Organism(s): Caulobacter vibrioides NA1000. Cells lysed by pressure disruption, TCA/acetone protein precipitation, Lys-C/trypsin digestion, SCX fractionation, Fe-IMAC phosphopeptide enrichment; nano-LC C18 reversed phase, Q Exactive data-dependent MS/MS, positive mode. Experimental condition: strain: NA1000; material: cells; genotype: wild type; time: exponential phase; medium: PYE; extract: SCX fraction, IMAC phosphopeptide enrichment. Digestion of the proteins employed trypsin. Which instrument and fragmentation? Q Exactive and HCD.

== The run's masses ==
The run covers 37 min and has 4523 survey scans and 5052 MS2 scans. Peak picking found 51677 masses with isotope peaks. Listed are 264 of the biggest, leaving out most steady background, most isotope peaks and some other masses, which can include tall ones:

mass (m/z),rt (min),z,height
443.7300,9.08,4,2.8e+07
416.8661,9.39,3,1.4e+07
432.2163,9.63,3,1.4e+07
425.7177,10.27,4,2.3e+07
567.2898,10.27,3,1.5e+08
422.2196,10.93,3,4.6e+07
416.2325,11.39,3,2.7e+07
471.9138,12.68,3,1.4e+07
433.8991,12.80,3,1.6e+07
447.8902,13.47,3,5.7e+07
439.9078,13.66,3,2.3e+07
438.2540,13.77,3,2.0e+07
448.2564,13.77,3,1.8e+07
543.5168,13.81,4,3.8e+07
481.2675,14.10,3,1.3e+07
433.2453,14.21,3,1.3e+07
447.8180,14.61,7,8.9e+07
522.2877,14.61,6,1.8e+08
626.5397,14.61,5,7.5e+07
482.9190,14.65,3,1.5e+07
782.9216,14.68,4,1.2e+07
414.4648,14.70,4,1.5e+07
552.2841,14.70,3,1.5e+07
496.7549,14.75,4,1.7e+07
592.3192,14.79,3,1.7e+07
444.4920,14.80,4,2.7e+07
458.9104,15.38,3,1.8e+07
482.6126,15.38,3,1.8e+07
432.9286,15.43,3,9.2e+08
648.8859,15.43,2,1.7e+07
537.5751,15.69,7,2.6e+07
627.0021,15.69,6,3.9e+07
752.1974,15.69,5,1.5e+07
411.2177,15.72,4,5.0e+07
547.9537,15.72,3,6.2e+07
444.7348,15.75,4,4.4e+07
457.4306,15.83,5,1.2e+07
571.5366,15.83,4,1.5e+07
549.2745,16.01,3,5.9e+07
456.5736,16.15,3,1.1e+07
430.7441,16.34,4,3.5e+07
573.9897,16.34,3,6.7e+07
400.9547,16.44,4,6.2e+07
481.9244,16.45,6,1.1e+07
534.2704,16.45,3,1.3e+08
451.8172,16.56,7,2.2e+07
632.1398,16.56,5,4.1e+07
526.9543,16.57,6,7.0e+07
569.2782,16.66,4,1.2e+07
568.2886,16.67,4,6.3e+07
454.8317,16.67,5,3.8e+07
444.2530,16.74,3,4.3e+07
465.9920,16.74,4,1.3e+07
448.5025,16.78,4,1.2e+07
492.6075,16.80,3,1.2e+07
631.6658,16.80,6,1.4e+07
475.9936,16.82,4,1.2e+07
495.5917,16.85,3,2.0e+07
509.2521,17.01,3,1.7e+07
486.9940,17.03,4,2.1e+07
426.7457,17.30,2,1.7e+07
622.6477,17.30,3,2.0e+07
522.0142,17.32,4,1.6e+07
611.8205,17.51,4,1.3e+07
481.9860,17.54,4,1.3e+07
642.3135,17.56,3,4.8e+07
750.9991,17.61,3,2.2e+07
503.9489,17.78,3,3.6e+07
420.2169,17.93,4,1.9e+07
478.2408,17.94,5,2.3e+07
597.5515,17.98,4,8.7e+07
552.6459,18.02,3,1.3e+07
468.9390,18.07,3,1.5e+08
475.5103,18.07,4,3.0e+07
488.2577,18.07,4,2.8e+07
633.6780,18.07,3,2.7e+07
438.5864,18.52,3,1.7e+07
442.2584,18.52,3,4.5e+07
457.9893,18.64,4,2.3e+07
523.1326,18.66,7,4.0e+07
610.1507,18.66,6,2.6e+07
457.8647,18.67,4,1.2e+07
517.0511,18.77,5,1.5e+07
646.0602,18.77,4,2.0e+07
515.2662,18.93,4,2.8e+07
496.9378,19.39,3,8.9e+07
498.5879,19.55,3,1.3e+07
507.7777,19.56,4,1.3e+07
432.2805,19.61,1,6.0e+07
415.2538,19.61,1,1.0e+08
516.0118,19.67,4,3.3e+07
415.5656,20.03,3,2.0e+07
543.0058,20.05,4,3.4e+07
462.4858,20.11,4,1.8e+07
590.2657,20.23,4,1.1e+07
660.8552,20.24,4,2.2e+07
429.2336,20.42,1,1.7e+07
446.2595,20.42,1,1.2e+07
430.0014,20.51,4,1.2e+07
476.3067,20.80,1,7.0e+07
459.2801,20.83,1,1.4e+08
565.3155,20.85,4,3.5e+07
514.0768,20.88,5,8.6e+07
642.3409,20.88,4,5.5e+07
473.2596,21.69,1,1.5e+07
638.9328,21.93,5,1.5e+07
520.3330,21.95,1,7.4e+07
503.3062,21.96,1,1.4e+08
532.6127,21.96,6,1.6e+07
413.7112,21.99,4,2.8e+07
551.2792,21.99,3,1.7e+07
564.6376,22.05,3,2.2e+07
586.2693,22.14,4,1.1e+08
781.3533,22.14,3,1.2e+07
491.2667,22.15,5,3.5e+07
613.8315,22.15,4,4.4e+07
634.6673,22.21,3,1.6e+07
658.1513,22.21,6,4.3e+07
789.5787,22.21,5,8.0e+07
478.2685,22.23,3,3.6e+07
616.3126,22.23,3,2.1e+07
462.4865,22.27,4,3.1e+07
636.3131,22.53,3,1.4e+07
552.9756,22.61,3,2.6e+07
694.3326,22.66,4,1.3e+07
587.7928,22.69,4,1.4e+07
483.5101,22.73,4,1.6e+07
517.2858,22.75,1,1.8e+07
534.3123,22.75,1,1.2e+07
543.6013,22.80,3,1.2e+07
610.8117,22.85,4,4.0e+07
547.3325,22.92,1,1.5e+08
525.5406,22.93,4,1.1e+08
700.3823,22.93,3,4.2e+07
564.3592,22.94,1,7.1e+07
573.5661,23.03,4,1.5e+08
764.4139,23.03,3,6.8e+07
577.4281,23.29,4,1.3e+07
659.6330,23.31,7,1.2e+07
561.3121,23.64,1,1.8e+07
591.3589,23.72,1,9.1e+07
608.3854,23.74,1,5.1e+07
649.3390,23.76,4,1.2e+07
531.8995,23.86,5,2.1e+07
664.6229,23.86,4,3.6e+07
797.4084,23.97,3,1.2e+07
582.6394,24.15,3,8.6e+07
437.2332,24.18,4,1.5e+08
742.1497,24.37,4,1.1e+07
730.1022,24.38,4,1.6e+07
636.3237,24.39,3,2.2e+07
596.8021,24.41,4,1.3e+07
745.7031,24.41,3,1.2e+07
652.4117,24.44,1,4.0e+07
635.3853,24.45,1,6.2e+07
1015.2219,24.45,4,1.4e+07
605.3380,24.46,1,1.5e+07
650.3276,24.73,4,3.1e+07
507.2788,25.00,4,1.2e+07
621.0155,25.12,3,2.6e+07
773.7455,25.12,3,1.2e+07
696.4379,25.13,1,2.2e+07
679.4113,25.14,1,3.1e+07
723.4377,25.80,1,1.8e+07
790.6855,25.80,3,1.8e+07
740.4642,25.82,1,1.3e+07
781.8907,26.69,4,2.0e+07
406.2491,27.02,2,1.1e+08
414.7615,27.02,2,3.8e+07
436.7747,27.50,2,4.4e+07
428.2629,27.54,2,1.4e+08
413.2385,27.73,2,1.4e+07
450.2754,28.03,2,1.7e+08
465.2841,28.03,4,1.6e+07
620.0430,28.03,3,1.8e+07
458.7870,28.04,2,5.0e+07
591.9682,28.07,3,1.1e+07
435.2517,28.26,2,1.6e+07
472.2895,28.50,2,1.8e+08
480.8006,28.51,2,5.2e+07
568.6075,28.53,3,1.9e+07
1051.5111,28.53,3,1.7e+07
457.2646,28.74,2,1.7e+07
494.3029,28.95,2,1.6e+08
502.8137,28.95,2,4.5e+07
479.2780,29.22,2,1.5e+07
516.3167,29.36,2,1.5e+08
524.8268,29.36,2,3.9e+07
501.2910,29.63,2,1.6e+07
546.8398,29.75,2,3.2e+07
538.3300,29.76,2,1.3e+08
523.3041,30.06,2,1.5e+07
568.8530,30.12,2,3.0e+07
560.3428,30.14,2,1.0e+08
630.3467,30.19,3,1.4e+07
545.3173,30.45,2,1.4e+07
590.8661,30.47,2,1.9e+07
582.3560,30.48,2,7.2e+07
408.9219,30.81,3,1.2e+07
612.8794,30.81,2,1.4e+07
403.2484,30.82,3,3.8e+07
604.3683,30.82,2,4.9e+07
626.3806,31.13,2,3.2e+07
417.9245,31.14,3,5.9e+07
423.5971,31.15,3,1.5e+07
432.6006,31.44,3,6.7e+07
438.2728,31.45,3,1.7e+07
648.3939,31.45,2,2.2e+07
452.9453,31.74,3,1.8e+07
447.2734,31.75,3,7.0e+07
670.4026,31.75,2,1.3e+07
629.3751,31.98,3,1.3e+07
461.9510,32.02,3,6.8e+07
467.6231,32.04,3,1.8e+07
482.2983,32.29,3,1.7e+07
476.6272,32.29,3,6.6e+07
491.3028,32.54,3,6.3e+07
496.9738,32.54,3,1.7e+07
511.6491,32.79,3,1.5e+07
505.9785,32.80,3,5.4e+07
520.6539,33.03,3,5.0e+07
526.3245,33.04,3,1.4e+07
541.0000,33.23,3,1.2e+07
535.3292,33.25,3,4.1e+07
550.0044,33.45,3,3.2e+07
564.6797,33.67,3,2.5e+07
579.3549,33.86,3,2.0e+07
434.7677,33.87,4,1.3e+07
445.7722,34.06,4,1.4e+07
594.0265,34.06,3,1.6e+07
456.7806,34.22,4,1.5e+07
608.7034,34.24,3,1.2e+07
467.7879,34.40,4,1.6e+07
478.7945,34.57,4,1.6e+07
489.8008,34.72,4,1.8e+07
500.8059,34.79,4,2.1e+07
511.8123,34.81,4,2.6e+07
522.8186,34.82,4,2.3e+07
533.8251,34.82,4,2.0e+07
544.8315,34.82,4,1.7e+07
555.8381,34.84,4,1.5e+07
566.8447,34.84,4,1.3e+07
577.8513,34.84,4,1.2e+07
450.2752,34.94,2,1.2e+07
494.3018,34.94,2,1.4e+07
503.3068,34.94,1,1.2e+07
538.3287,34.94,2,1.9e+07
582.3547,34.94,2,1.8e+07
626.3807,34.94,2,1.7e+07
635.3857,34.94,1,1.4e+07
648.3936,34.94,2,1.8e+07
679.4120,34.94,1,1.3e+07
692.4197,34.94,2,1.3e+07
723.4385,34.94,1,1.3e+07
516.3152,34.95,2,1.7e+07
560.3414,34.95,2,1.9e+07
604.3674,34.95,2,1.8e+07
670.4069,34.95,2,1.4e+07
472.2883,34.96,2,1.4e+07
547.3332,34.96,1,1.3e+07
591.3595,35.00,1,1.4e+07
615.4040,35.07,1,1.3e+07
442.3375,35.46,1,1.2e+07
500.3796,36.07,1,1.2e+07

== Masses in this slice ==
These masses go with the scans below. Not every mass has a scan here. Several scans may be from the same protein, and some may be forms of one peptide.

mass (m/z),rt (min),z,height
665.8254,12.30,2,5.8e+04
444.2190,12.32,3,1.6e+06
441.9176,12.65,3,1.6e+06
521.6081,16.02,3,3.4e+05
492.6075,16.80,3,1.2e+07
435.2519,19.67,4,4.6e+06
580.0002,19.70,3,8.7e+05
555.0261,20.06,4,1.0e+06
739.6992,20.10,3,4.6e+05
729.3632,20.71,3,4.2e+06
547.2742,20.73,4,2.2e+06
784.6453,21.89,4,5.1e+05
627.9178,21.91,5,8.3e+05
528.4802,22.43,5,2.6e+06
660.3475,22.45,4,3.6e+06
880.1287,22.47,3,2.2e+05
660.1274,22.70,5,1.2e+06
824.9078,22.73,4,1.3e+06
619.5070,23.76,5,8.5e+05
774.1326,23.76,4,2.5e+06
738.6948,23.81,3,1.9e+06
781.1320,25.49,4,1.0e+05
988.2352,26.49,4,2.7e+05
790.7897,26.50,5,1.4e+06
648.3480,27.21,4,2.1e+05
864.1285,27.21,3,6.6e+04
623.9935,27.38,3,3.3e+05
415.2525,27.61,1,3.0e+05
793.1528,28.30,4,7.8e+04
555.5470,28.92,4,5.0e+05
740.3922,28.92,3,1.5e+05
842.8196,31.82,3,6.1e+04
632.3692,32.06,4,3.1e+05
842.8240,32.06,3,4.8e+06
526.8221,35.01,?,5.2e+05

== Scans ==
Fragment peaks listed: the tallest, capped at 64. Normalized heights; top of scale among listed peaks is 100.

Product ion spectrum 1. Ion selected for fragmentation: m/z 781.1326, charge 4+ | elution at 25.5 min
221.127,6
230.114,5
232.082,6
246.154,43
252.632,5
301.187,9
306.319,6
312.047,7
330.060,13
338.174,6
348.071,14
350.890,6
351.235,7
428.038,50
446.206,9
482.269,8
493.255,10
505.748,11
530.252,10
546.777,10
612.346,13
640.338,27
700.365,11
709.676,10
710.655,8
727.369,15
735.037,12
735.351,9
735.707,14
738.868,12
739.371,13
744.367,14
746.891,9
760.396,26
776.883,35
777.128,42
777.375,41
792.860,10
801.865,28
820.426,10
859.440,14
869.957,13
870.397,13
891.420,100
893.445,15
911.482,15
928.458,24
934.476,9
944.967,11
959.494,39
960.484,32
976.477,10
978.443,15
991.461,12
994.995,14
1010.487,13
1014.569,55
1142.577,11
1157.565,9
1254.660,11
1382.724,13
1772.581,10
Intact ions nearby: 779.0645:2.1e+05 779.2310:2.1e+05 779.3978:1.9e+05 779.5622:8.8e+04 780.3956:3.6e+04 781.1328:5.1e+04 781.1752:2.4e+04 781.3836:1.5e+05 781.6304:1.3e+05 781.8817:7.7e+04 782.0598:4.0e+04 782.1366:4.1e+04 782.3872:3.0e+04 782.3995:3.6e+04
Call: no reliable match

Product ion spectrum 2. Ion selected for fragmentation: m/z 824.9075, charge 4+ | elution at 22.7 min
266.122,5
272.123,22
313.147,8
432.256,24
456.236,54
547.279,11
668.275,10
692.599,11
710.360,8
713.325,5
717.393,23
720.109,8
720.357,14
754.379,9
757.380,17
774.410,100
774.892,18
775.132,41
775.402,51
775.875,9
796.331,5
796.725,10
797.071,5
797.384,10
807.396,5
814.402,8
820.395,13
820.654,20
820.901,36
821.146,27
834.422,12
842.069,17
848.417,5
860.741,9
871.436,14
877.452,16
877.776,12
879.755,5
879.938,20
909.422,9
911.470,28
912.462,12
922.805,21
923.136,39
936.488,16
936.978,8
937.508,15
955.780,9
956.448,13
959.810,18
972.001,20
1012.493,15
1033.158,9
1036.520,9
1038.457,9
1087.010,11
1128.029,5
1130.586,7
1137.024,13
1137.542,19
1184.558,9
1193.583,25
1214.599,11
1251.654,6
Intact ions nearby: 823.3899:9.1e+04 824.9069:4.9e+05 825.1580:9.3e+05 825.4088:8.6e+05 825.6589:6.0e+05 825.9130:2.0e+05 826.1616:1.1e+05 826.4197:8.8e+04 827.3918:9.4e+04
Call: AEAMQHQIESTQAIGQRYETIHGGLDSIGR
Reliability: almost certain
Labelled peaks:
mz,ion
774.410,y8+
456.236,y9++
923.136,y25+++ isotope
820.901,precursor-NH3++++ isotope
911.470,y9+
821.146,precursor-NH3++++ 2nd isotope
1193.583,b21++
432.256,y4+
717.393,y7+
272.123,b3+
922.805,y25+++
879.938,y16++
820.654,precursor-NH3++++
972.001,y18++
757.380,y8-NH3+
936.488,y17++
871.436,y16-NH3++
1137.024,b20++
820.395,precursor-H2O++++
834.422,y23+++
547.279,y5+
668.275,b6+
796.725,y22+++
1184.558,b21-H2O++
909.422,b8+
955.780,b26+++
1038.457,b9+
860.741,b23+++
266.122,int(QH)
796.331,b7+
1128.029,b20-H2O++
713.325,b13++
879.755,b24+++

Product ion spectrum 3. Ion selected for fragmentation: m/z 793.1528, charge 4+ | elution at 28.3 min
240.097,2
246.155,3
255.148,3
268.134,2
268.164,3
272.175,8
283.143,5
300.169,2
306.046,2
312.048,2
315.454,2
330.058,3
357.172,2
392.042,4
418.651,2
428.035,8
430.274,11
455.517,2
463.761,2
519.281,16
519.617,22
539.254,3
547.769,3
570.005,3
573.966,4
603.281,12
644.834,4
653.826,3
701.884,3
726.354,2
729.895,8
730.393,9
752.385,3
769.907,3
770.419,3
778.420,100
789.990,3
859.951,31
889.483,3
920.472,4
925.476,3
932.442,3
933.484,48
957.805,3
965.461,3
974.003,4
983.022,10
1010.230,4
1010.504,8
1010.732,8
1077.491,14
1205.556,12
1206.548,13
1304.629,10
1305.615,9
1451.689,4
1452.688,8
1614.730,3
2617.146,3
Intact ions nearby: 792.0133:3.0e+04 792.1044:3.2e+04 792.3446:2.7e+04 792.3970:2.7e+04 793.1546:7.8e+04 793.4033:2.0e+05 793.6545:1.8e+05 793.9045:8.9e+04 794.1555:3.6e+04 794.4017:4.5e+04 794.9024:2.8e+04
Call: WLEDHPAVEQVFYPGLQSFPQRDLAAR
Reliability: highly likely
Labelled peaks:
mz,ion
778.420,y14++
933.484,y16++
859.951,y15++
519.617,y14+++ isotope
519.281,y14+++
1077.491,b9+
603.281,b10++
1205.556,b10+
430.274,y4+
1304.629,b11+
983.022,y17++
730.393,y13++ isotope
729.895,y13++
272.175,a2+
974.003,y17-H2O++
1451.689,b12+
644.834,y11++
1614.730,b13+
246.155,y2+
769.907,y14-NH3++
268.164,int(PAV)
932.442,b16-H2O++
539.254,b9++
726.354,b12++
463.761,y8++
300.169,b2+

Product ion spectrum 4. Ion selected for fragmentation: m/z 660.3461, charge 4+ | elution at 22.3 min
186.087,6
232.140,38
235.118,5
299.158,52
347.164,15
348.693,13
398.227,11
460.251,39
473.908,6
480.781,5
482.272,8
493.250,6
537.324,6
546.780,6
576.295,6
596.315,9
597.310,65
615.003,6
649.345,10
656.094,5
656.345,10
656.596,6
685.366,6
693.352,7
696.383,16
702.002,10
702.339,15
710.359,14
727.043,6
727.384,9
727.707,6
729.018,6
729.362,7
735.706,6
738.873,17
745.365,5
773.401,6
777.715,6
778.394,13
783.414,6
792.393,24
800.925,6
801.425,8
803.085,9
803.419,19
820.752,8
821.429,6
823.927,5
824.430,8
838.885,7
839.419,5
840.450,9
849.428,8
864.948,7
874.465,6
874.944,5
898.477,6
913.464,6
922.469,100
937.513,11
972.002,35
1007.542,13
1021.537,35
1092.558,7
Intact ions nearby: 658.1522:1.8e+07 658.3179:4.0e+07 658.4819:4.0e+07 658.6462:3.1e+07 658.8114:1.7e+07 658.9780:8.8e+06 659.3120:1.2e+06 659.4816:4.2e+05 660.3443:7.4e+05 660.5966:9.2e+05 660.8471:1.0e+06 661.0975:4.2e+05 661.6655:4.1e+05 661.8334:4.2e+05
Call: YTTVIDRIRPQGAEAGDVVHLDGR
Reliability: highly likely
Labelled peaks:
mz,ion
922.469,b17++
597.310,y5+
299.158,y5++
460.251,y4+
232.140,y2+
1021.537,b19++
972.002,b18++
803.419,b22+++ isotope
696.383,y6+
347.164,y3+
348.693,y6++
398.227,y7++
649.345,y18+++
656.345,precursor-NH3++++ isotope
803.085,b22+++
727.384,b20+++ isotope
801.425,b14++ isotope
864.948,b16++
186.087,int(QG)
913.464,b17-H2O++
656.596,precursor-NH3++++ 2nd isotope
800.925,b14++
727.043,b20+++
656.094,precursor-NH3++++

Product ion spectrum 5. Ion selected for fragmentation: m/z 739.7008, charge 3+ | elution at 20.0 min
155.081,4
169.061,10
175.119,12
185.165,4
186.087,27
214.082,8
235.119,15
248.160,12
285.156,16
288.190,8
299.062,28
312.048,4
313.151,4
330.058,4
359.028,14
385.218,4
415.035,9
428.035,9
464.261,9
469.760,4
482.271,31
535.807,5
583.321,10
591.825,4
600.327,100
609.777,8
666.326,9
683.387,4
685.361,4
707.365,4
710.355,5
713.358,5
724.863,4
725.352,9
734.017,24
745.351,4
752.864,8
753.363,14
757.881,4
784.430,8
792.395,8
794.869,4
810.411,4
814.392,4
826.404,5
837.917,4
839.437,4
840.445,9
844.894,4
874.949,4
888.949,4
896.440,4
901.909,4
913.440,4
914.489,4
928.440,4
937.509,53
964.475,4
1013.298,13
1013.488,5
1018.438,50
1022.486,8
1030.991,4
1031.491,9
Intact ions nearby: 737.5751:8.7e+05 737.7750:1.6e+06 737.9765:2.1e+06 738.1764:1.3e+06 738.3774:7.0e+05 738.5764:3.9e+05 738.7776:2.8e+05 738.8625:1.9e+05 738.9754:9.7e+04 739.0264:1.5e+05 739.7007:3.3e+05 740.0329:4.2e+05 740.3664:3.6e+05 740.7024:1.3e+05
Call: RMGEAWTADEREQQLIQR
Reliability: highly likely
Labelled peaks:
mz,ion
600.327,y9++
1018.438,b9+
734.017,precursor-NH3+++
175.119,y1+
1031.491,y17++ isotope
1022.486,y17-NH3++
535.807,y8++
928.440,y15-NH3++
1030.991,y17++

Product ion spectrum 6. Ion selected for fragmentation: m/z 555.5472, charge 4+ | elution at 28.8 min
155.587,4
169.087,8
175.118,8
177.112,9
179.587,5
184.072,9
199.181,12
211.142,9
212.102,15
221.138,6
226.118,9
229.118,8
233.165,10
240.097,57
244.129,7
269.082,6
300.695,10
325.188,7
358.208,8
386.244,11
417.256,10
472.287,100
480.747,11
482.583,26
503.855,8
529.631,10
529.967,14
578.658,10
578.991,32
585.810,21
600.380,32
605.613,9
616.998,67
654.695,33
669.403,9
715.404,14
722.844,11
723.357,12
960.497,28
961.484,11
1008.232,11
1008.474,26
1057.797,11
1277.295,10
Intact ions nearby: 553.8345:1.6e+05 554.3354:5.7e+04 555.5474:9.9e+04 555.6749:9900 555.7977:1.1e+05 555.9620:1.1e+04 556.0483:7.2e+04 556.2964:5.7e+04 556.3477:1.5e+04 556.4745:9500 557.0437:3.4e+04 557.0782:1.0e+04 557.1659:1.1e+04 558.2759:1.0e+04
Call: EQLDFLRFPLGGMDKPTVR
Reliability: almost certain
Labelled peaks:
mz,ion
472.287,y4+
616.998,y16+++
240.097,b2-H2O+
654.695,y17+++
600.380,y5+
960.497,y9+
585.810,y11++
529.967,y14+++ isotope
715.404,y6+
480.747,y9++
529.631,y14+++
578.658,y15+++
300.695,y5++
211.142,int(PL)
175.118,y1+
358.208,y6++
229.118,int(LD)
244.129,int(DK)
325.188,int(PLGG)

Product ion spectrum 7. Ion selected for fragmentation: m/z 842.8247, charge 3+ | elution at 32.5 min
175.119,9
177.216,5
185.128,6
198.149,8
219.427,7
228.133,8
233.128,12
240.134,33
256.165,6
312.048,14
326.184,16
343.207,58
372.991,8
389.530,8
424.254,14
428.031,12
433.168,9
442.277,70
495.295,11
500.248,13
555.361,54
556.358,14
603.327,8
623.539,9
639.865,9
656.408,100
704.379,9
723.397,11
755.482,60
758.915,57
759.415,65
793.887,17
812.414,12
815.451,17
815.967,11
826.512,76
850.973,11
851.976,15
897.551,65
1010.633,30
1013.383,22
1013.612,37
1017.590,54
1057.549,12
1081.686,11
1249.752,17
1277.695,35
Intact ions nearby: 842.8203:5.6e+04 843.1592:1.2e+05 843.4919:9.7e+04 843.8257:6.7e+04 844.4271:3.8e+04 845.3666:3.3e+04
Call: LNAGLAVAHGLPYPAALAAVTLVPAR
Reliability: almost certain
Labelled peaks:
mz,ion
656.408,y6+
826.512,y8+
442.277,y4+
897.551,y9+
759.415,b16++ isotope
755.482,y7+
343.207,y3+
758.915,b16++
555.361,y5+
1017.590,b11+
1277.695,b13+
240.134,int(PAA)
1010.633,y10+
815.451,b17++
1249.752,y13+
326.184,y3-NH3+
424.254,int(PAALA)
500.248,int(PYPAA)
850.973,b18++
495.295,int(PAALAA)
723.397,b15++
175.119,y1+
228.133,b2+
256.165,int(AAL)
185.128,int(LA)

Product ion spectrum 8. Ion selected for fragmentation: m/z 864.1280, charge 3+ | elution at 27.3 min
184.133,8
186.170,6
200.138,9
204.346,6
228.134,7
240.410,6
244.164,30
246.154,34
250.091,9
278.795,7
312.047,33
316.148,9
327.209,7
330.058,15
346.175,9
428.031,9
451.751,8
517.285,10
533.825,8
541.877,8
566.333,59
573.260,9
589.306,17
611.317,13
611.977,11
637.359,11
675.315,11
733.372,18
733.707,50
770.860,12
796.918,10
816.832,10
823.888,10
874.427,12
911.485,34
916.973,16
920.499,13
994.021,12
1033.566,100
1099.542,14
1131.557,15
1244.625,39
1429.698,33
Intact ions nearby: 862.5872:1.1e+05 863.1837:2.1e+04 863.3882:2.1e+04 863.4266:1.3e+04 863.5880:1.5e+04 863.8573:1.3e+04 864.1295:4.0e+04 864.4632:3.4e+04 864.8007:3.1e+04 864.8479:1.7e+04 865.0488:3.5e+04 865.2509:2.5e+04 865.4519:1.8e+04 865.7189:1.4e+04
Call: ASGAMDRISELLNAKPDIAAPPQPK
Reliability: highly likely
Labelled peaks:
mz,ion
1033.566,y10+
566.333,y5+
1244.625,b12+
1429.698,b14+
244.164,y2+
1131.557,b11+
637.359,y6+
517.285,y10++

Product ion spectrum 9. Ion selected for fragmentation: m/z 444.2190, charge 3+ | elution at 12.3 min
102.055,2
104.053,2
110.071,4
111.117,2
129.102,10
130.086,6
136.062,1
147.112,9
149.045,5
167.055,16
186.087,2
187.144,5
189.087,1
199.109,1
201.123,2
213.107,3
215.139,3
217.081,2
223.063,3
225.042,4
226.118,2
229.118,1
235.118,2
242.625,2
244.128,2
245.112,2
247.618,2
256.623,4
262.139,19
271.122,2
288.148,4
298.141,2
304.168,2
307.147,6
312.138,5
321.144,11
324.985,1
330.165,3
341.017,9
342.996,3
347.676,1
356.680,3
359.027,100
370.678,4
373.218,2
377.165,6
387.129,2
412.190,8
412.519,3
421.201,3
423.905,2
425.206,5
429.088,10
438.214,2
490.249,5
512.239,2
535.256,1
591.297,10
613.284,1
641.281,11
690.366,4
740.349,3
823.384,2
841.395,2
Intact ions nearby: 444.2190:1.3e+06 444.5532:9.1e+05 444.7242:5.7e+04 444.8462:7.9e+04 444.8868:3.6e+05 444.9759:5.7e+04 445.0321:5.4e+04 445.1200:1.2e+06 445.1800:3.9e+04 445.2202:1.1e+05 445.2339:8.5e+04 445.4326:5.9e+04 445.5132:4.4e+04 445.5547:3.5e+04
Call: MRHSEVTLDDK
Reliability: almost certain
Labelled peaks:
mz,ion
262.139,y2+
641.281,b5+
321.144,b5++
591.297,y5+
129.102,y1-H2O+
147.112,y1+
377.165,y3+
130.086,y1-NH3+
312.138,b5-H2O++
187.144,int(TL-CO)
490.249,y4+
425.206,b3+
110.071,imm. H
256.623,b4++
288.148,b2+
690.366,y6+
370.678,b6++
740.349,b6+
215.139,int(TL)
213.107,b3++
330.165,int(EVT)
421.201,b7++
102.055,imm. E
512.239,b4+
247.618,b4-H2O++
271.122,b2-NH3+
244.128,y2-H2O+
217.081,int(SE)
245.112,y2-NH3+
438.214,precursor-H2O+++
104.053,imm. M
823.384,b7-H2O+
201.123,int(VT)
841.395,b7+
613.284,a5+
189.087,y3++
535.256,b9++
229.118,int(EV)

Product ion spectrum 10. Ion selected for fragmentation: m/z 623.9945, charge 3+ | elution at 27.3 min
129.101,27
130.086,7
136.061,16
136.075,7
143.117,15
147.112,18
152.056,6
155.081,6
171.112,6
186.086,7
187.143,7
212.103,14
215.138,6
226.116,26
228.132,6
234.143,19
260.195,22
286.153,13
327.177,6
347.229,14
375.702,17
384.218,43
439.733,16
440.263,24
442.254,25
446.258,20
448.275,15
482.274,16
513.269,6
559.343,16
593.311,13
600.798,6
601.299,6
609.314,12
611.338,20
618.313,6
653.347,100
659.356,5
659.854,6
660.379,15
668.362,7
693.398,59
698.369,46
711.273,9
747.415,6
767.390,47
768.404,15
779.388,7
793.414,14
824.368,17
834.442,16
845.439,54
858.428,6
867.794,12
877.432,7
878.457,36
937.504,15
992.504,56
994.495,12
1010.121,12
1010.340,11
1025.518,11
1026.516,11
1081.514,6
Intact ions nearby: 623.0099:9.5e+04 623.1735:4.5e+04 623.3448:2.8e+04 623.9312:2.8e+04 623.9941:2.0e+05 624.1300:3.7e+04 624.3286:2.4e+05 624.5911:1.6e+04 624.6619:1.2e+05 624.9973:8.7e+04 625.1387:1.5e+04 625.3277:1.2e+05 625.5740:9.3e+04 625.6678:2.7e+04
Call: VWRPNPQFFSYTLSK
Reliability: almost certain
Labelled peaks:
mz,ion
653.347,b5+
992.504,y8+
845.439,y7+
698.369,y6+
878.457,b7+
129.101,y1-H2O+
226.116,int(PQ)
442.254,b3+
611.338,y5+
234.143,y2+
147.112,y1+
375.702,b6++
439.733,b7++
448.275,y4+
212.103,int(PN)
347.229,y3+
286.153,b2+
609.314,y10++
1026.516,b8+ isotope
1025.518,b8+
877.432,y14-NH3++
130.086,y1-NH3+
187.143,int(TL-CO)
136.075,imm. Y
601.299,y10-NH3++ isotope
513.269,b8++
600.798,y10-NH3++
618.313,precursor-NH3+++
215.138,int(TL)
327.177,b5++

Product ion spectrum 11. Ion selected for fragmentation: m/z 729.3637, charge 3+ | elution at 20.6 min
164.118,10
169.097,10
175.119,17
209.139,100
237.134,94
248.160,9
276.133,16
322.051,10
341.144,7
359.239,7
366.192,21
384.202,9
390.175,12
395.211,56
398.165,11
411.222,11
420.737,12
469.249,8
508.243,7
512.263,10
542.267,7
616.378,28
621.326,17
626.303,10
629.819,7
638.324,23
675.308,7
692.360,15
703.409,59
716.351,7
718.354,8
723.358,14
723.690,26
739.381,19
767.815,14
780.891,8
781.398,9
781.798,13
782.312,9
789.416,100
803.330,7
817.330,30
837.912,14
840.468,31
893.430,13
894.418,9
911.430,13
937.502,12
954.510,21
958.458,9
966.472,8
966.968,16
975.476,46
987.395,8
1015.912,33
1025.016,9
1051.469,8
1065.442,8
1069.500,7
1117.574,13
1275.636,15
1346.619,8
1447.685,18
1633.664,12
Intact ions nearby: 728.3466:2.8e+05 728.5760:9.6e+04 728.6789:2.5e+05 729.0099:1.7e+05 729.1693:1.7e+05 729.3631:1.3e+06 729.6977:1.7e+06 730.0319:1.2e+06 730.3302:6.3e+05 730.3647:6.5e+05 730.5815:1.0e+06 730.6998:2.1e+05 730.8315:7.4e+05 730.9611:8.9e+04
Call: HVFQNLGDGTYNHSGSLAIR
Reliability: almost certain
Labelled peaks:
mz,ion
209.139,a2+
237.134,b2+
703.409,y7+
975.476,y18++
840.468,y8+
616.378,y6+
723.690,precursor-NH3+++
638.324,y12++
366.192,b3-H2O+
954.510,y9+
739.381,b6+
1447.685,y14+
175.119,y1+
276.133,int(FQ)
966.968,y18-NH3++
1275.636,y12+
723.358,precursor-H2O+++
837.912,y16++
893.430,b8-H2O+
1117.574,y10+
911.430,b8+
420.737,y8++
390.175,int(FQN)
626.303,b5+
512.263,b4+
384.202,b3+
781.398,y15++ isotope
1025.016,y19++
1346.619,b12+
966.472,y18-H2O++
780.891,y15++
469.249,y9-NH3++
1069.500,b10+
359.239,y3+

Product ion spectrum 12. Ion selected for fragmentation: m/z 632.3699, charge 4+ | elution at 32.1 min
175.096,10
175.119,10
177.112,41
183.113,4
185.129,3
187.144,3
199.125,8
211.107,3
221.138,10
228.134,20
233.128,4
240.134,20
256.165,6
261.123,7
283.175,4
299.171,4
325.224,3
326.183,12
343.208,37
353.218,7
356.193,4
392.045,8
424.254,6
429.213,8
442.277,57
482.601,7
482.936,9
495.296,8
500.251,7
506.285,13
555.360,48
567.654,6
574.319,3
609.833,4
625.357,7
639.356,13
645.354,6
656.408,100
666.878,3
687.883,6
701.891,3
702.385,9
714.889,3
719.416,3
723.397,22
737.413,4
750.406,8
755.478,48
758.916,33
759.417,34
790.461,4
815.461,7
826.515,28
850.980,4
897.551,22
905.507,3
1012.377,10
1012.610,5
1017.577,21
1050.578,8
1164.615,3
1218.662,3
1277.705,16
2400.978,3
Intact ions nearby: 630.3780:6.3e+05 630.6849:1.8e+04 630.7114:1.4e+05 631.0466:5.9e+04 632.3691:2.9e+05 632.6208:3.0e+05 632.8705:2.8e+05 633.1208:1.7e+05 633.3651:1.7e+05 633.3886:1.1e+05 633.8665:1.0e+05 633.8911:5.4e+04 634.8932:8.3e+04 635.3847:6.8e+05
The same neutral mass as scan 7, in a different charge state and at about the same time. Shared peaks include scan 7's y1+, y3+, y4+, y5+, y6+, y7+, y8+ and y9+.
Call: LNAGLAVAHGLPYPAALAAVTLVPAR
Reliability: almost certain
Labelled peaks:
mz,ion
656.408,y6+
442.277,y4+
755.478,y7+
555.360,y5+
343.208,y3+
759.417,b16++ isotope
758.916,b16++
826.515,y8+
723.397,b15++
897.551,y9+
1017.577,b11+
240.134,int(PAA)
228.134,b2+
1277.705,b13+
639.356,b13++
326.183,y3-NH3+
175.119,y1+
495.296,int(PAALAA)
429.213,int(PYPA)
750.406,b16-NH3++
500.251,int(PYPAA)
815.461,b17++
261.123,int(PY)
353.218,int(PAAL)
687.883,b14++
424.254,int(PAALA)
256.165,int(AAL)
233.128,int(PY-CO)
850.980,b18++
299.171,b3+
356.193,b4+
211.107,b2-NH3+
185.129,int(LA)
714.889,b15-NH3++

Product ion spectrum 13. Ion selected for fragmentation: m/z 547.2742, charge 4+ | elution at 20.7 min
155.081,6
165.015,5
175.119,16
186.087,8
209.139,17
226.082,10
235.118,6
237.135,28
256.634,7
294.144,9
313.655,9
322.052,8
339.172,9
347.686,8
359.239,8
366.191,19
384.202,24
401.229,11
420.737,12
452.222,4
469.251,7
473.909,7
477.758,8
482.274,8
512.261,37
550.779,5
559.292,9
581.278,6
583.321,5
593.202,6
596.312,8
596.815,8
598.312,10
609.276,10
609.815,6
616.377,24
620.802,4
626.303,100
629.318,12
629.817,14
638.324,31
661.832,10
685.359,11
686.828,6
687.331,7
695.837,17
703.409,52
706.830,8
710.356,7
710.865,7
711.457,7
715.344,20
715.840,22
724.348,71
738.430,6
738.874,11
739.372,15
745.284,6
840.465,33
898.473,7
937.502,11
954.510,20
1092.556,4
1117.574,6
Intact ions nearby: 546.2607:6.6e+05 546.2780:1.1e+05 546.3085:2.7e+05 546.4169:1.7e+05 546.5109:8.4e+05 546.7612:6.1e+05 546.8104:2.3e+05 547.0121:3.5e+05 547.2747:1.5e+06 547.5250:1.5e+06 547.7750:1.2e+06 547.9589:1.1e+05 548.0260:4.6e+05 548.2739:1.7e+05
The same neutral mass as scan 11, in a different charge state and at about the same time. Shared peaks include scan 11's y3+, y6+, y7+, y8+, y8++, y9+, y10+ and y12++.
Call: HVFQNLGDGTYNHSGSLAIR
Reliability: almost certain
Labelled peaks:
mz,ion
626.303,b5+
724.348,y14++
703.409,y7+
512.261,b4+
840.465,y8+
638.324,y12++
237.135,b2+
384.202,b3+
616.377,y6+
715.840,y14-NH3++
715.344,y14-H2O++
954.510,y9+
366.191,b3-H2O+
695.837,y13++
209.139,a2+
175.119,y1+
629.817,y12-NH3++
629.318,y12-H2O++
420.737,y8++
609.276,b5-NH3+
598.312,a5+
559.292,y10++
313.655,b5++
359.239,y3+
477.758,y9++
687.331,y13-H2O++ isotope
256.634,b4++
609.815,y11++
1117.574,y10+
686.828,y13-H2O++
550.779,y10-NH3++

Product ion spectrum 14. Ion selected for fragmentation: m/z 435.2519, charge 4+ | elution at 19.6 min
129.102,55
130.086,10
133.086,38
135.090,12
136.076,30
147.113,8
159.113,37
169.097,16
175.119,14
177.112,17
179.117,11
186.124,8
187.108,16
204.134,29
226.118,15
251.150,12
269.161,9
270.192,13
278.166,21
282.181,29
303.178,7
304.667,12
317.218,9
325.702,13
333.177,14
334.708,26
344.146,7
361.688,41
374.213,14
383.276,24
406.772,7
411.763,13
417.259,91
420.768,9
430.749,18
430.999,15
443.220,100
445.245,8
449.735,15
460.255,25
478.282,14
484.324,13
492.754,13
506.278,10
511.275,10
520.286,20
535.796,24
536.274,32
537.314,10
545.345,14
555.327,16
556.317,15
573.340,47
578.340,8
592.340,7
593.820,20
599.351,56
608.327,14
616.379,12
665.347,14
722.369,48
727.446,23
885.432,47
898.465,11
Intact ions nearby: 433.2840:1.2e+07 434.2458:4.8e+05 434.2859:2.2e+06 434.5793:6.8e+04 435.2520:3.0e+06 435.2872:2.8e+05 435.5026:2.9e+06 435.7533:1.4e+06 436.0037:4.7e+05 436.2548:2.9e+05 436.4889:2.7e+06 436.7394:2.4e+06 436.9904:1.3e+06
Call: RILTDKIDDLHTLGK
Reliability: almost certain
Labelled peaks:
mz,ion
599.351,b5+
129.102,y1-H2O+
159.113,y3++
204.134,y2+
334.708,y6++
383.276,b3+
535.796,b9++
727.446,b6+
278.166,y5++
430.749,precursor-H2O++++
555.327,y5+
187.108,y2-NH3+
449.735,y8++
430.999,precursor-NH3++++
478.282,b8++
484.324,b4+
270.192,b2+
411.763,b7-H2O++
325.702,y6-H2O++
898.465,y8+
537.314,y5-H2O+
506.278,y9++
130.086,y1-NH3+
420.768,b7++
317.218,y3+
269.161,y5-H2O++
147.113,y1+
186.124,y2-H2O+
592.340,b10++
344.146,int(IDD)

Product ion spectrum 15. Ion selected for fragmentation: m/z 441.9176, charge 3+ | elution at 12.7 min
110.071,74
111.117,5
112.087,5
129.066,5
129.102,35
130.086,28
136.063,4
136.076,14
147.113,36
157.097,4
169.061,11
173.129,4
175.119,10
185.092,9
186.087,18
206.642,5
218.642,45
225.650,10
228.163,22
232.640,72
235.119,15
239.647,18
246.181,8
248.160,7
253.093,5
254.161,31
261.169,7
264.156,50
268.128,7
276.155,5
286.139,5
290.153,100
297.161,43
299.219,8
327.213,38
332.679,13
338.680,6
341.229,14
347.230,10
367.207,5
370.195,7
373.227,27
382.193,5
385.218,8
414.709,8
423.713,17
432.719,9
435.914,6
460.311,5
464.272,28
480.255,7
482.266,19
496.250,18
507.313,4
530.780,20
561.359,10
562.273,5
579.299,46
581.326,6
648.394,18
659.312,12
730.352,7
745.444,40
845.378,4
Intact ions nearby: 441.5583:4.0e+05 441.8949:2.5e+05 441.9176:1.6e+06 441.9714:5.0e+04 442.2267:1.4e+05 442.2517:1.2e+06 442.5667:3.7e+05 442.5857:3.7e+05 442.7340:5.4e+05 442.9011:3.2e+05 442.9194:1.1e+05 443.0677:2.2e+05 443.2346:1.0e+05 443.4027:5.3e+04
Call: RVAHDPSTLTVK
Reliability: almost certain
Labelled peaks:
mz,ion
290.153,b5++
110.071,imm. H
232.640,b4++
579.299,b5+
745.444,y7+
327.213,b3+
147.113,y1+
129.102,y1-H2O+
130.086,y1-NH3+
464.272,b4+
373.227,y7++
530.780,b10-H2O++
648.394,y6+
423.713,b8-H2O++
561.359,y5+
347.230,y3+
432.719,b8++
185.092,int(PS)
246.181,y2+
299.219,a3+
268.128,int(PST-H2O)
480.255,b9-H2O++
338.680,b6++
435.914,precursor-H2O+++
286.139,int(PST)
253.093,int(HD)
112.087,imm. R-NH3
460.311,y4+
382.193,b7++
562.273,b5-NH3+
157.097,int(PS-CO)

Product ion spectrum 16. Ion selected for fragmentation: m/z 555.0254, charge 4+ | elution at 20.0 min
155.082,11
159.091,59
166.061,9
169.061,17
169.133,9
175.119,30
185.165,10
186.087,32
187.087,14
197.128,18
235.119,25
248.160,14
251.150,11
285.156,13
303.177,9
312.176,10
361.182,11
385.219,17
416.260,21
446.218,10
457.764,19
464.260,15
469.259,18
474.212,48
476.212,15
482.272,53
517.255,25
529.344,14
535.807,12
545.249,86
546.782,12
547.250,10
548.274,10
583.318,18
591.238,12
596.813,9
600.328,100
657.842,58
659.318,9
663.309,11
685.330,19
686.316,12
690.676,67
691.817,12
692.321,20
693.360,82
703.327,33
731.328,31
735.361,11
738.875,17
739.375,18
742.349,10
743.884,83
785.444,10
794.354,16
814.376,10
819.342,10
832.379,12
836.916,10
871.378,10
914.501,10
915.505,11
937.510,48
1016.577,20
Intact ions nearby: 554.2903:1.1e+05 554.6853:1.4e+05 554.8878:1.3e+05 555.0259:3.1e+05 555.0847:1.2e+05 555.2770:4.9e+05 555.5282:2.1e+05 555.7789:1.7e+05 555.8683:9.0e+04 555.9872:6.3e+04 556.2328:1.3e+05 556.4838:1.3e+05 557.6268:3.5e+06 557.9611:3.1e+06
The same neutral mass as scan 5, in a different charge state and at about the same time. Shared peaks include that scan's y1+, y8++ and y9++.
Call: RMGEAWTADEREQQLIQR
Reliability: almost certain
Labelled peaks:
mz,ion
600.328,y9++
545.249,b5+
743.884,y12++
693.360,y11++
159.091,imm. W
657.842,y10++
474.212,b4+
731.328,b6+
175.119,y1+
517.255,a5+
416.260,y3+
529.344,y4+
832.379,b7+
535.807,y8++
915.505,y7+ isotope
914.501,y7+
836.916,y13++
446.218,a4+
303.177,y2+

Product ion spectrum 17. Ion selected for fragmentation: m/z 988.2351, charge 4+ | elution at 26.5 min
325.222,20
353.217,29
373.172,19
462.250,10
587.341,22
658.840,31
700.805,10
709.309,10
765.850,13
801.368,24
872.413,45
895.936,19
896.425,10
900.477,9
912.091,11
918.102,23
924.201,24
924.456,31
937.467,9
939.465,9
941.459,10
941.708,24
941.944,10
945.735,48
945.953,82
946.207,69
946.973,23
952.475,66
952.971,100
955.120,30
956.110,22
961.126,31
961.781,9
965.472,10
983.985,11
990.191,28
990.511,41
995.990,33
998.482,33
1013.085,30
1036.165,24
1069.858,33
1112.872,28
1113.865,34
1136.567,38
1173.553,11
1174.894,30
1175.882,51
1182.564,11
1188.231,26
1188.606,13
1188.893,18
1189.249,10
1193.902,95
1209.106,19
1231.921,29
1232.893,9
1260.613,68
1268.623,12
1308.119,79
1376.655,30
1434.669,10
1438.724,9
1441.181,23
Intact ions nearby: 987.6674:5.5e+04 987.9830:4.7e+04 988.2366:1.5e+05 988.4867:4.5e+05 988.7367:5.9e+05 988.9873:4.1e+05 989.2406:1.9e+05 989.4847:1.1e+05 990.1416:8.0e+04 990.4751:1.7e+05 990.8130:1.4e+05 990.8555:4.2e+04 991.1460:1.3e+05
Call: AVSLGDAETLIQHPASMTHSPYTPEERAAAGIGEGMVR
Reliability: highly likely
Labelled peaks:
mz,ion
952.971,y18++ isotope
1193.902,y34+++
1308.119,y25++
1260.613,y36+++
952.475,y18++
872.413,y25+++
1136.567,y32+++
995.990,y19++
1069.858,y30+++
998.482,y28+++
658.840,y13++
1174.894,y33+++
1376.655,y26++
353.217,b4-H2O+
1112.872,y31+++
1036.165,y29+++
918.102,y26+++
373.172,int(SLGD)
1182.564,b35+++
983.985,precursor-NH3++++
462.250,y4+
939.465,b10-H2O+

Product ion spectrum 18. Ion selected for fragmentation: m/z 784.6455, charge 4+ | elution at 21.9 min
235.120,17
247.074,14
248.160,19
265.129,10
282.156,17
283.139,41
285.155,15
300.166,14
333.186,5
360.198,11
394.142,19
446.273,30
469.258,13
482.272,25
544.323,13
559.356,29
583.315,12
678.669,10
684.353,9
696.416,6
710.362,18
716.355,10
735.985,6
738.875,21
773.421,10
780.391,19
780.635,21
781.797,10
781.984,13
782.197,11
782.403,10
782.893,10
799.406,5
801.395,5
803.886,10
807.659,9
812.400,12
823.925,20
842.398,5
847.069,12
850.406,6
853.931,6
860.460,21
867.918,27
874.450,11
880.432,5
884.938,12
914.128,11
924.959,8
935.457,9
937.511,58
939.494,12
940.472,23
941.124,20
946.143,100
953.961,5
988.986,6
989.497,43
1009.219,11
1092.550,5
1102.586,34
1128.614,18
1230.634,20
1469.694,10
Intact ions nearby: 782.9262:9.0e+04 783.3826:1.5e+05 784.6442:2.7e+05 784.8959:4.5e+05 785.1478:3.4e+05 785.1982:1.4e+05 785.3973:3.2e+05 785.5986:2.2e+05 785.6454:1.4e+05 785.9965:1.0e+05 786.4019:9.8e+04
Call: NGKPTVLGDEARAEAMQHQIESTQAIGQR
Reliability: highly likely
Labelled peaks:
mz,ion
946.143,y26+++
989.497,y9+
283.139,b3-NH3+
1102.586,y10+
940.472,y17-H2O++
860.460,y8+
780.635,precursor-NH3++++ isotope
1230.634,y11+
780.391,precursor-NH3++++
282.156,b3-H2O+
300.166,b3+
544.323,y5+
812.400,b16-NH3++
847.069,y23+++
884.938,b17++
360.198,y3+
773.421,y7+
716.355,b20+++
678.669,b19+++
684.353,y12++

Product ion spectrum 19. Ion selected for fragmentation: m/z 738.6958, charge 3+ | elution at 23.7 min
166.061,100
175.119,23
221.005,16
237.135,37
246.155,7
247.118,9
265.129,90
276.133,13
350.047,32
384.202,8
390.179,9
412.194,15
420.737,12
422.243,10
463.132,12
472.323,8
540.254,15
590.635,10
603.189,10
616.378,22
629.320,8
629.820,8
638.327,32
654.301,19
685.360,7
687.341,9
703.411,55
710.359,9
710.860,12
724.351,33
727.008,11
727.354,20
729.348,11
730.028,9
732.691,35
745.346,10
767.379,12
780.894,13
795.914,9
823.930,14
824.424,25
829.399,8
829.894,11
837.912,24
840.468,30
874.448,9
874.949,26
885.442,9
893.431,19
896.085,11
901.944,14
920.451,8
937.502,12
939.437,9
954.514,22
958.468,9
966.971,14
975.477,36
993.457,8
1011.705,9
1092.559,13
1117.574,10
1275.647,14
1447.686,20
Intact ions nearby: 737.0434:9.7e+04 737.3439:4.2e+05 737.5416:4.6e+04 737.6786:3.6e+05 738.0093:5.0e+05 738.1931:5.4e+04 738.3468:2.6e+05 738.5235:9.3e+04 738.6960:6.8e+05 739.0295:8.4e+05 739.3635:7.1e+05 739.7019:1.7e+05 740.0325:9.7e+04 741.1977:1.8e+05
Relative to scan 11, the neutral mass is about 28.00 Da heavier. The peaks in common include scan 11's y9+, y10+, y12+, y12++, y14+, y15++, y16++ and y18++. Moved by the same mass: scan 11's b2+ to 265.129, b3+ to 412.194, b4+ to 540.254, b5+ to 654.301, b6+ to 767.379.
Call: [Formyl]-HVFQNLGDGTYNHSGSLAIR
Reliability: highly likely
Labelled peaks:
mz,ion
166.061,b1+
265.129,b2+
703.411,y7+
237.135,a2+
975.477,y18++
732.691,precursor-H2O+++
724.351,y14++
638.327,y12++
840.468,y8+
837.912,y16++
175.119,y1+
616.378,y6+
954.514,y9+
1447.686,y14+
893.431,y17-NH3++
654.301,b5+
412.194,b3+
540.254,b4+
966.971,y18-NH3++
901.944,y17++
1275.647,y12+
780.894,y15++
276.133,int(FQ)
767.379,b6+
420.737,y8++
829.894,y16-NH3++ isotope
1117.574,y10+
247.118,b2-H2O+
390.179,int(FQN)
939.437,b8+
629.820,y12-NH3++
472.323,y4+
629.320,y12-H2O++
829.399,y16-NH3++

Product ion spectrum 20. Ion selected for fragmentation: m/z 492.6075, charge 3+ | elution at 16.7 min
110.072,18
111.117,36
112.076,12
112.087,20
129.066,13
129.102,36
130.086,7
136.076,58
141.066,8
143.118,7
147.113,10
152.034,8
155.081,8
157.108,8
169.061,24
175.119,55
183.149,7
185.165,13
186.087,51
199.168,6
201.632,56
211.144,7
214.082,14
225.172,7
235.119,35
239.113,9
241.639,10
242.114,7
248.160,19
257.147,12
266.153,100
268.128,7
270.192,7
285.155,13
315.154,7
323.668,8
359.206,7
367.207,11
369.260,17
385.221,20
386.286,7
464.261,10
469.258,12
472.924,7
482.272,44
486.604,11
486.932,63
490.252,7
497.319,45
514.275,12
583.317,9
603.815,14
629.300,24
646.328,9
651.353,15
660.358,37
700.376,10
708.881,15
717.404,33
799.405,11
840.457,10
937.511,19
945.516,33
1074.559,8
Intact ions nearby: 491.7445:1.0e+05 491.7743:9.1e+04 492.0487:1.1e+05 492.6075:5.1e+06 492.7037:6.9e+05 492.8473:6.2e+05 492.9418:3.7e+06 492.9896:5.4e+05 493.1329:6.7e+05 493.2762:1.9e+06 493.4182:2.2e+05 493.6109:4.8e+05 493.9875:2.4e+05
Call: RLVQYGLDEARR
Reliability: almost certain
Labelled peaks:
mz,ion
266.153,y4++
486.932,precursor-NH3+++
136.076,imm. Y
201.632,y3++
175.119,y1+
497.319,b4+
660.358,y11++
717.404,b6+
945.516,b8+
629.300,y5-NH3+
112.087,imm. R-NH3
369.260,b3+
651.353,b11++
603.815,y10++
257.147,y4-H2O++
514.275,y4-NH3+
486.604,precursor-H2O+++
799.405,y7-NH3+
700.376,b6-NH3+
464.261,b8-H2O++
646.328,y5+
1074.559,b9+
157.108,y1-H2O+
323.668,y5++
270.192,b2+
359.206,b6++
490.252,y8++
315.154,y5-NH3++

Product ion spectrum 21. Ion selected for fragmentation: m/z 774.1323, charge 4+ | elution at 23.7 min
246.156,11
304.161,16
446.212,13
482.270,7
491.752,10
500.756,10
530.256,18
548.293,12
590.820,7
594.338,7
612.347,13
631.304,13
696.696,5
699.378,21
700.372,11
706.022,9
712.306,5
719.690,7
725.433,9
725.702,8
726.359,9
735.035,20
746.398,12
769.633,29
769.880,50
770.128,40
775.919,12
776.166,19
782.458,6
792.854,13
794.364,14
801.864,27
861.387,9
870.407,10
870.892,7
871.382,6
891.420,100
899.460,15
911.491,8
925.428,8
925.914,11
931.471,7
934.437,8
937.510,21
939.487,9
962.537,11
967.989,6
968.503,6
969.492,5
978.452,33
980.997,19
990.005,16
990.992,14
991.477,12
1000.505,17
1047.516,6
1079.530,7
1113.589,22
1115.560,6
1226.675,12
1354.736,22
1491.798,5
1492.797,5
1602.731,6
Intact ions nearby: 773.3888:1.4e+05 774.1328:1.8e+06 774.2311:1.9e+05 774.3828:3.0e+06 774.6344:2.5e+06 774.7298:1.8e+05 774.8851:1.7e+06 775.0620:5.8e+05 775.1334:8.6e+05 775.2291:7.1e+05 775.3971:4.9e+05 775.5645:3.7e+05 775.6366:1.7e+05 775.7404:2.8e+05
Call: RAVSLGDAETLIQHPASMTHSPYTPEER
Reliability: almost certain
Labelled peaks:
mz,ion
891.420,y7+
769.880,precursor-NH3++++
770.128,precursor-NH3++++ isotope
978.452,y8+
769.633,precursor-H2O++++
801.864,y14++
1113.589,b11+
1354.736,b13+
699.378,b7+
735.035,b21+++
980.997,b19-H2O++
530.256,y4+
1000.505,b10+
990.005,b19++
304.161,y2+
899.460,b9+
794.364,y6+
631.304,y5+
446.212,y7++
792.854,y14-H2O++
1226.675,b12+
548.293,b11-H2O++
746.398,b14++
925.914,y16-NH3++
491.752,b10-H2O++
500.756,b10++
939.487,b18++
861.387,y15-H2O++
706.022,b20+++
1047.516,y18++
1602.731,y14+
1492.797,b14+ isotope
1491.798,b14+

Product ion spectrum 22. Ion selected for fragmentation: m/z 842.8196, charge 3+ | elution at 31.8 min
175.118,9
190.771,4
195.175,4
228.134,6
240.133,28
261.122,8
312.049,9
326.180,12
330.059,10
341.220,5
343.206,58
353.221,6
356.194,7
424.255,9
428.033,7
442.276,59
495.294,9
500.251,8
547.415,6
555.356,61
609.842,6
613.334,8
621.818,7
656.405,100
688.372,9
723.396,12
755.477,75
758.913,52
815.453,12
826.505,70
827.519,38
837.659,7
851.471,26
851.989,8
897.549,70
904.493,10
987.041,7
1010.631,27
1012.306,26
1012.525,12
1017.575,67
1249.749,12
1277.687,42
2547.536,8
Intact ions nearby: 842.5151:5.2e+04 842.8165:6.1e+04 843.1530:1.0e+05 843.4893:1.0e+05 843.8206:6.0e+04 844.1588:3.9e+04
The same neutral mass as scan 12, at another charge and at about the same time. Recurring here: that scan's y1+, y3+, y4+, y5+, y6+, y7+, y8+ and y9+.
Call: LNAGLAVAHGLPYPAALAAVTLVPAR
Reliability: almost certain
Labelled peaks:
mz,ion
656.405,y6+
755.477,y7+
826.505,y8+
897.549,y9+
1017.575,b11+
555.356,y5+
442.276,y4+
343.206,y3+
758.913,b16++
1277.687,b13+
240.133,int(PAA)
1010.631,y10+
326.180,y3-NH3+
723.396,b15++
1249.749,y13+
815.453,b17++
904.493,b10+
424.255,int(PAALA)
175.118,y1+
261.122,int(PY)
500.251,int(PYPAA)
613.334,int(PYPAAL)
356.194,b4+
228.134,b2+

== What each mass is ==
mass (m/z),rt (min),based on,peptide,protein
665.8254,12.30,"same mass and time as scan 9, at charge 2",MRHSEVTLDDK,vor
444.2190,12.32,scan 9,MRHSEVTLDDK,vor
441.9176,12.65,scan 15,RVAHDPSTLTVK,vor
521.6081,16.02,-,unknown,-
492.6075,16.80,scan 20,RLVQYGLDEARR,ftsH
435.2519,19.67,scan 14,RILTDKIDDLHTLGK,ftsH
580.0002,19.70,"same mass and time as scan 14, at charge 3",RILTDKIDDLHTLGK,ftsH
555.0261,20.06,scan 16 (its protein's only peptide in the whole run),RMGEAWTADEREQQLIQR,hemF (rests on one peptide)
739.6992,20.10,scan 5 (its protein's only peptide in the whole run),RMGEAWTADEREQQLIQR,hemF (rests on one peptide)
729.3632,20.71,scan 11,HVFQNLGDGTYNHSGSLAIR,vor
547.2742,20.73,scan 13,HVFQNLGDGTYNHSGSLAIR,vor
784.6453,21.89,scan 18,NGKPTVLGDEARAEAMQHQIESTQAIGQR,creS
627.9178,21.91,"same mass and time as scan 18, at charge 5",NGKPTVLGDEARAEAMQHQIESTQAIGQR,creS
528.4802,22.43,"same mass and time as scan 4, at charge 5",YTTVIDRIRPQGAEAGDVVHLDGR,mnmA
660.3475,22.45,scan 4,YTTVIDRIRPQGAEAGDVVHLDGR,mnmA
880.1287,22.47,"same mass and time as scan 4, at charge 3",YTTVIDRIRPQGAEAGDVVHLDGR,mnmA
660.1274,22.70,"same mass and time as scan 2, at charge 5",AEAMQHQIESTQAIGQRYETIHGGLDSIGR,creS
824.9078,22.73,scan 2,AEAMQHQIESTQAIGQRYETIHGGLDSIGR,creS
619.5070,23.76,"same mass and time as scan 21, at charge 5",RAVSLGDAETLIQHPASMTHSPYTPEER,L-methionine gamma-lyase (A0A0H3CCV9)
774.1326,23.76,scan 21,RAVSLGDAETLIQHPASMTHSPYTPEER,L-methionine gamma-lyase (A0A0H3CCV9)
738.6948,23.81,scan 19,[Formyl]-HVFQNLGDGTYNHSGSLAIR,vor
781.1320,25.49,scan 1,unknown,-
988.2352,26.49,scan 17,AVSLGDAETLIQHPASMTHSPYTPEERAAAGIGEGMVR,L-methionine gamma-lyase (A0A0H3CCV9)
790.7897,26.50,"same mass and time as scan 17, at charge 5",AVSLGDAETLIQHPASMTHSPYTPEERAAAGIGEGMVR,L-methionine gamma-lyase (A0A0H3CCV9)
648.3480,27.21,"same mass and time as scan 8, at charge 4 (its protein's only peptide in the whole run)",ASGAMDRISELLNAKPDIAAPPQPK,"Multidrug/protein/lipid ABC transporter family, ATP-binding and permease protein (A0A0H3CD50) (rests on one peptide)"
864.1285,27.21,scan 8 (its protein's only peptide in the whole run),ASGAMDRISELLNAKPDIAAPPQPK,"Multidrug/protein/lipid ABC transporter family, ATP-binding and permease protein (A0A0H3CD50) (rests on one peptide)"
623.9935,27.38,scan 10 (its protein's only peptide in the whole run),VWRPNPQFFSYTLSK,SDR pteridine reductase (A0A0H3C5D6) (rests on one peptide)
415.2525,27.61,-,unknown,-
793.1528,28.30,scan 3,WLEDHPAVEQVFYPGLQSFPQRDLAAR,L-methionine gamma-lyase (A0A0H3CCV9)
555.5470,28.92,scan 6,EQLDFLRFPLGGMDKPTVR,mnmA
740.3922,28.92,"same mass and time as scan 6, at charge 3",EQLDFLRFPLGGMDKPTVR,mnmA
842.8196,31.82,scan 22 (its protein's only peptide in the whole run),LNAGLAVAHGLPYPAALAAVTLVPAR,Imidazolonepropionase related amidohydrolase (A0A0H3C8U8) (rests on one peptide)
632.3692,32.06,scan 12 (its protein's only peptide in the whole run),LNAGLAVAHGLPYPAALAAVTLVPAR,Imidazolonepropionase related amidohydrolase (A0A0H3C8U8) (rests on one peptide)
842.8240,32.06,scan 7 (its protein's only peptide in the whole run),LNAGLAVAHGLPYPAALAAVTLVPAR,Imidazolonepropionase related amidohydrolase (A0A0H3C8U8) (rests on one peptide)
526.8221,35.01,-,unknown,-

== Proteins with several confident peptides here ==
- Scans 2 and 18: 2 peptides of Intermediate filament-like cell shape determinant creS (creS, A0A0H3CD98). These scans cover residues 13-54 of its 457 residues.
- Scans 3, 17 and 21: 3 peptides of L-methionine gamma-lyase (CCNA_03271, A0A0H3CCV9). These scans cover residues 277-303 and 335-373 of its 401 residues.
- Scans 4 and 6: 2 peptides of tRNA-specific 2-thiouridylase MnmA (mnmA, P58074). These scans cover residues 171-189 and 216-239 of its 383 residues.
- Scans 9, 11, 13, 15 and 19: 3 peptides of 2-oxoacid ferredoxin oxidoreductase Vor (vor, A0A0H3CCR2). These scans cover residues 1-11, 494-513 and 914-925 of its 1146 residues.
- Scans 14 and 20: 2 peptides of ATP-dependent zinc metalloprotease FtsH (ftsH, B8H444). These scans cover residues 550-575 of its 626 residues.